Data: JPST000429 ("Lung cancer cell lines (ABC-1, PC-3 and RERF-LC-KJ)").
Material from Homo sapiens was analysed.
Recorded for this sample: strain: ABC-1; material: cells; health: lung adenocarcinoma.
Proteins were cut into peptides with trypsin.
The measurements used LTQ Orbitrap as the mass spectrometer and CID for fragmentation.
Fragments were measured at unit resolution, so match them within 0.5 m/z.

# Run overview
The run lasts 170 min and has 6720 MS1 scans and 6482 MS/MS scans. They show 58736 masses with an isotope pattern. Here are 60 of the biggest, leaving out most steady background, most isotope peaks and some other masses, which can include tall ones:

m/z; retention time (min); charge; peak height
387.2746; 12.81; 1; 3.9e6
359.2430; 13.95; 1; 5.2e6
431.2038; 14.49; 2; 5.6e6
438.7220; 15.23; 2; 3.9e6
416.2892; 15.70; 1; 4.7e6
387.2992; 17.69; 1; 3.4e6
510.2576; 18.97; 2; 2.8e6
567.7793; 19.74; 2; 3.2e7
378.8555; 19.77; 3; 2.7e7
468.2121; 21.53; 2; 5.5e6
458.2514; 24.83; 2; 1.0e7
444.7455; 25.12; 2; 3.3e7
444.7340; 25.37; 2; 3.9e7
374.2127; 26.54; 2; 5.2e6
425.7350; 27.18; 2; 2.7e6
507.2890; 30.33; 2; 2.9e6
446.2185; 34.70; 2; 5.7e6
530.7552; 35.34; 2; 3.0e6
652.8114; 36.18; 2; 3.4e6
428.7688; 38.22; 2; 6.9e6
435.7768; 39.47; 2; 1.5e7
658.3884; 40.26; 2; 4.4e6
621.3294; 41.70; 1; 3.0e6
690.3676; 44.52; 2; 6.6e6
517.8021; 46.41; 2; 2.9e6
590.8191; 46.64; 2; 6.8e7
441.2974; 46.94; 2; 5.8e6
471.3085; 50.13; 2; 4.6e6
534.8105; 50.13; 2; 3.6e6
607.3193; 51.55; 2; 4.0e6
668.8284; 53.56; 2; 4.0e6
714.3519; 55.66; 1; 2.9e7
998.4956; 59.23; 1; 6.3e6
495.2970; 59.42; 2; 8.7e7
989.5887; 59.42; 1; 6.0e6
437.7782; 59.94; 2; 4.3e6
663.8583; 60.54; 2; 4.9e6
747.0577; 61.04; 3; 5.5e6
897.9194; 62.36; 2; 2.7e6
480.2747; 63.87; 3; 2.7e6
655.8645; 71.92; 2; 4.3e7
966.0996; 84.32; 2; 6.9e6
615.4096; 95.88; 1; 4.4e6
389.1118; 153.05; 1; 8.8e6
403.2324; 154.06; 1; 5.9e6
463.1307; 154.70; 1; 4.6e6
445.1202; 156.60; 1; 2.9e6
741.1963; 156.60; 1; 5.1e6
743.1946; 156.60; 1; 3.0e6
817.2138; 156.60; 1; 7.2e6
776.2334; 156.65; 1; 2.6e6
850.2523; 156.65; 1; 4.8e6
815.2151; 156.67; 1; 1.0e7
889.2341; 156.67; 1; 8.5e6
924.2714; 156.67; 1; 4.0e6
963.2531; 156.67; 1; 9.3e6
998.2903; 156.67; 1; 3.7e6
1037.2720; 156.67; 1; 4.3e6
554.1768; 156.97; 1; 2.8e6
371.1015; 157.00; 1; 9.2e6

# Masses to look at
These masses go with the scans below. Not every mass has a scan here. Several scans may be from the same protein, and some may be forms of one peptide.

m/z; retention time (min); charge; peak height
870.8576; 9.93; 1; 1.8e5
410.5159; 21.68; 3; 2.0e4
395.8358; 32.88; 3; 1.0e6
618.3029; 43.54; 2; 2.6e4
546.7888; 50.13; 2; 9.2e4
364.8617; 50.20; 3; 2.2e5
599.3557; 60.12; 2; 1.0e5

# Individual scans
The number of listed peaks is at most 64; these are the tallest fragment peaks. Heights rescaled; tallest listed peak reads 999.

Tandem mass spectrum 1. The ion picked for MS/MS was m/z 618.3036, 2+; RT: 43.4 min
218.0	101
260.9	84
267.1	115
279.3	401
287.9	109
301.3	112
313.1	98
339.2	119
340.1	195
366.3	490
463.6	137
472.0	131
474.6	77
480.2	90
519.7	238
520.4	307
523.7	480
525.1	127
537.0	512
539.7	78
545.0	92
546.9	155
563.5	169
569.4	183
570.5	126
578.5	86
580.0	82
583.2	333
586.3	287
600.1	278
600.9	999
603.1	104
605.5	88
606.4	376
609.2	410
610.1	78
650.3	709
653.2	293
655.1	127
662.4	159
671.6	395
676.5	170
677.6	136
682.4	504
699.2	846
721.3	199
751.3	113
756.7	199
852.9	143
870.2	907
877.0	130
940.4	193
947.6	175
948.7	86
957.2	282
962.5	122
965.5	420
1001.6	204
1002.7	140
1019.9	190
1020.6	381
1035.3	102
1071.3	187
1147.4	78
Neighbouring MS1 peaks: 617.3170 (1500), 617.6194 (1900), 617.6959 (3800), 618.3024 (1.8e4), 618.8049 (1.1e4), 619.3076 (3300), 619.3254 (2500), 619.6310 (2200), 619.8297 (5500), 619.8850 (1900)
Fragment annotation: y2 +PY (279.3), y3 +S (366.3), y4 +N (480.2), y5 +G (537.0), y6 +L (650.3), y7 +A (721.3), b6 (586.3), b7 +L (699.2), b6-NH3 (569.4), b10-NH3 (940.4), precursor-H2O²⁺ (609.2)
Proposed peptides:
1. VVDNSALGNSPY	99%

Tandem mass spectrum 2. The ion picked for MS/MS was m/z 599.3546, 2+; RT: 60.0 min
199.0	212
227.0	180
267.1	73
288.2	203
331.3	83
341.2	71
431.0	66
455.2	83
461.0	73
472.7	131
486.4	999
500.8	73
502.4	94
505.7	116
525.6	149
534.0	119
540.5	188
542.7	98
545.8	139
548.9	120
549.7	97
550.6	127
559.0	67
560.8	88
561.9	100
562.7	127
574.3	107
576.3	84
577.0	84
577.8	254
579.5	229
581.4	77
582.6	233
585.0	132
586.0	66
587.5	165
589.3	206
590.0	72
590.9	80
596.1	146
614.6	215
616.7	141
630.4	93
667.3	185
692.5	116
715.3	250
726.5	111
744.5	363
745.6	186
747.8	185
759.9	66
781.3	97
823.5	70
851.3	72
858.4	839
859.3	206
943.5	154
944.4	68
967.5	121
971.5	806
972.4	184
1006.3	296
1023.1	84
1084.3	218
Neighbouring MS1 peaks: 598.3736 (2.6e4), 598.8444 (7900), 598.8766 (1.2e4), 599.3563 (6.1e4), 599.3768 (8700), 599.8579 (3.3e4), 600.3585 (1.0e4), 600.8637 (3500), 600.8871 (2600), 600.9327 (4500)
Fragment annotation: nothing assigned
Proposed peptides: no confident match

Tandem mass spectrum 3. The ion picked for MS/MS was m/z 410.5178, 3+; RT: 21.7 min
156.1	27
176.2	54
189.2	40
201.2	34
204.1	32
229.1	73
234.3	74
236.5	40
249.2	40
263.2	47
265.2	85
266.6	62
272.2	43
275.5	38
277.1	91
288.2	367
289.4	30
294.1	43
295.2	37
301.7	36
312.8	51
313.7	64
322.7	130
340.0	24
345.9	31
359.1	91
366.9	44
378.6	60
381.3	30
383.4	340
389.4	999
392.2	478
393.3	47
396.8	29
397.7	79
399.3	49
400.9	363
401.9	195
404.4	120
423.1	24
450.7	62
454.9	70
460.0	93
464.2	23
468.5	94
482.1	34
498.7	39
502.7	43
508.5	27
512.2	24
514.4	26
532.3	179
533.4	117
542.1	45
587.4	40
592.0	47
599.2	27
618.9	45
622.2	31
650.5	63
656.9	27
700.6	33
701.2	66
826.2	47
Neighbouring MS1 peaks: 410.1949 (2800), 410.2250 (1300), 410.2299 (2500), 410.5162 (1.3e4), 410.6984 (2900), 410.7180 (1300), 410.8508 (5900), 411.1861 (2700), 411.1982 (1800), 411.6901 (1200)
Fragment annotation: y4 (514.4), b5 (587.4), b6²⁺ +E (359.1), b8²⁺ +YG (468.5), y2-NH3 (277.1)
Proposed peptides:
1. KEAEEEYGM(ox)K	85%

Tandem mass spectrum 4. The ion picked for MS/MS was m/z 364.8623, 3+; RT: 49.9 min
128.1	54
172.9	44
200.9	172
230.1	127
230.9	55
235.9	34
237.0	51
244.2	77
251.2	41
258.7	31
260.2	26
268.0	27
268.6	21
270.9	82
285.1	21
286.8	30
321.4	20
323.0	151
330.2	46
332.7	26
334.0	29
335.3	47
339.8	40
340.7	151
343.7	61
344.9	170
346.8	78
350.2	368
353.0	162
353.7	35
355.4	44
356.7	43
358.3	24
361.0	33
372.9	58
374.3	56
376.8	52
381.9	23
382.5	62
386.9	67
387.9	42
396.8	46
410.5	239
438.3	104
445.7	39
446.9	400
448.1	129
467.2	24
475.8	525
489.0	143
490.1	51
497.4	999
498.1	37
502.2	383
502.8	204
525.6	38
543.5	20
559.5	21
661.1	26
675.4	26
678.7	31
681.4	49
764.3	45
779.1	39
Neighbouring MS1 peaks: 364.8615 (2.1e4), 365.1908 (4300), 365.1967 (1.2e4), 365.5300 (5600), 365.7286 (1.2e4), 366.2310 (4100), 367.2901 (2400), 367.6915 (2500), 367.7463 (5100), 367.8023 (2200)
Fragment annotation: y6²⁺ (346.8), b6²⁺ (323.0), y2-H2O (230.1)
Proposed peptides:
1. SPESPFTVTK	90%

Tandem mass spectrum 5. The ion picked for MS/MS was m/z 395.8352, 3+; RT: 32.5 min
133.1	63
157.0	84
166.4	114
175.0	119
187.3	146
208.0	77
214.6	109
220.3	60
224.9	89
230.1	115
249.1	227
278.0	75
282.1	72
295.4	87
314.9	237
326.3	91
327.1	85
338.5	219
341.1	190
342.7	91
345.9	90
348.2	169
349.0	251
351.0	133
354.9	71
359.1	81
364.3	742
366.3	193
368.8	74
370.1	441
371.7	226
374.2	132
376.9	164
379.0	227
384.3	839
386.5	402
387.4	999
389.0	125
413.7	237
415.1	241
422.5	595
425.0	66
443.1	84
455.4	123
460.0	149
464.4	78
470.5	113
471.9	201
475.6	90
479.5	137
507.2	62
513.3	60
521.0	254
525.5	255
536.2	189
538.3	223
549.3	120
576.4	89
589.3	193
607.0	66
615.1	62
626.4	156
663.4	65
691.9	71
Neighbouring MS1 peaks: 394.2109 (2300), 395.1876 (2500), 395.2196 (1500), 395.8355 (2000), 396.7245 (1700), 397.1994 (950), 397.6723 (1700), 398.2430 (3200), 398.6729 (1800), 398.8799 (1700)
Fragment annotation: nothing assigned
Proposed peptides: not identified

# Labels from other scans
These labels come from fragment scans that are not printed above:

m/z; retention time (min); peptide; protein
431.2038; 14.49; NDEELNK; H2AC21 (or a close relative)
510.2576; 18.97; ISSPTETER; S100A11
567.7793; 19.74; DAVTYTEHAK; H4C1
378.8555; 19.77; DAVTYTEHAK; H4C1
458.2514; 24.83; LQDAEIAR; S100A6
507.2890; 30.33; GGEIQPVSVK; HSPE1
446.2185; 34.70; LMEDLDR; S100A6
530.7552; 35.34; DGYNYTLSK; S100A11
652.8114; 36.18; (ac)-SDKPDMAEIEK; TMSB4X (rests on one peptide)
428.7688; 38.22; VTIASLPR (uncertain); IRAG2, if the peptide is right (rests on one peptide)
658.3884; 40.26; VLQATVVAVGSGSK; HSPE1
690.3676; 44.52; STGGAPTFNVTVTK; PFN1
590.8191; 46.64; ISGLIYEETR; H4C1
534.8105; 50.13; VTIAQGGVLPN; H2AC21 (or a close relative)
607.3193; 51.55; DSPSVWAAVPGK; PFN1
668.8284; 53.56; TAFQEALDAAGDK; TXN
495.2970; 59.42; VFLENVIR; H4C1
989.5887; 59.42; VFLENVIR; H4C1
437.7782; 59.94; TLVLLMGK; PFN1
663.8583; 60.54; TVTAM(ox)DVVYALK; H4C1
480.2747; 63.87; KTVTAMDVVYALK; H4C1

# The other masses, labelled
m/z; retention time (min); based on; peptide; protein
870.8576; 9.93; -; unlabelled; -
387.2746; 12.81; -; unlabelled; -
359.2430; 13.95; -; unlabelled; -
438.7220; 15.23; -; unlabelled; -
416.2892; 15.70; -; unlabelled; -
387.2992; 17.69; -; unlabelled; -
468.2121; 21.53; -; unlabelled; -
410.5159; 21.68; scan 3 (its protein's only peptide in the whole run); KEAEEEYGM(ox)K; SAMD9L (rests on one peptide)
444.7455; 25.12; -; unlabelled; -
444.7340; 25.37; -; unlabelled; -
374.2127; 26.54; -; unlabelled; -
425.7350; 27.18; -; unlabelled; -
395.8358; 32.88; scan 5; unlabelled; -
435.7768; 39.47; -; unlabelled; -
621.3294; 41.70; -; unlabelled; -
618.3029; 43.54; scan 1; VVDNSALGNSPY; MRPL14
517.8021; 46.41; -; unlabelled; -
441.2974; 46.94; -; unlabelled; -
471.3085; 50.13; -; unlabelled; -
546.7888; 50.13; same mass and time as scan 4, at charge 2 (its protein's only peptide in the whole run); SPESPFTVTK; GARIN5B (rests on one peptide)
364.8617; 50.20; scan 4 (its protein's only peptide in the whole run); SPESPFTVTK; GARIN5B (rests on one peptide)
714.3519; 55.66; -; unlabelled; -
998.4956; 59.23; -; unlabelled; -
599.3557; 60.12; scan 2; unlabelled; -
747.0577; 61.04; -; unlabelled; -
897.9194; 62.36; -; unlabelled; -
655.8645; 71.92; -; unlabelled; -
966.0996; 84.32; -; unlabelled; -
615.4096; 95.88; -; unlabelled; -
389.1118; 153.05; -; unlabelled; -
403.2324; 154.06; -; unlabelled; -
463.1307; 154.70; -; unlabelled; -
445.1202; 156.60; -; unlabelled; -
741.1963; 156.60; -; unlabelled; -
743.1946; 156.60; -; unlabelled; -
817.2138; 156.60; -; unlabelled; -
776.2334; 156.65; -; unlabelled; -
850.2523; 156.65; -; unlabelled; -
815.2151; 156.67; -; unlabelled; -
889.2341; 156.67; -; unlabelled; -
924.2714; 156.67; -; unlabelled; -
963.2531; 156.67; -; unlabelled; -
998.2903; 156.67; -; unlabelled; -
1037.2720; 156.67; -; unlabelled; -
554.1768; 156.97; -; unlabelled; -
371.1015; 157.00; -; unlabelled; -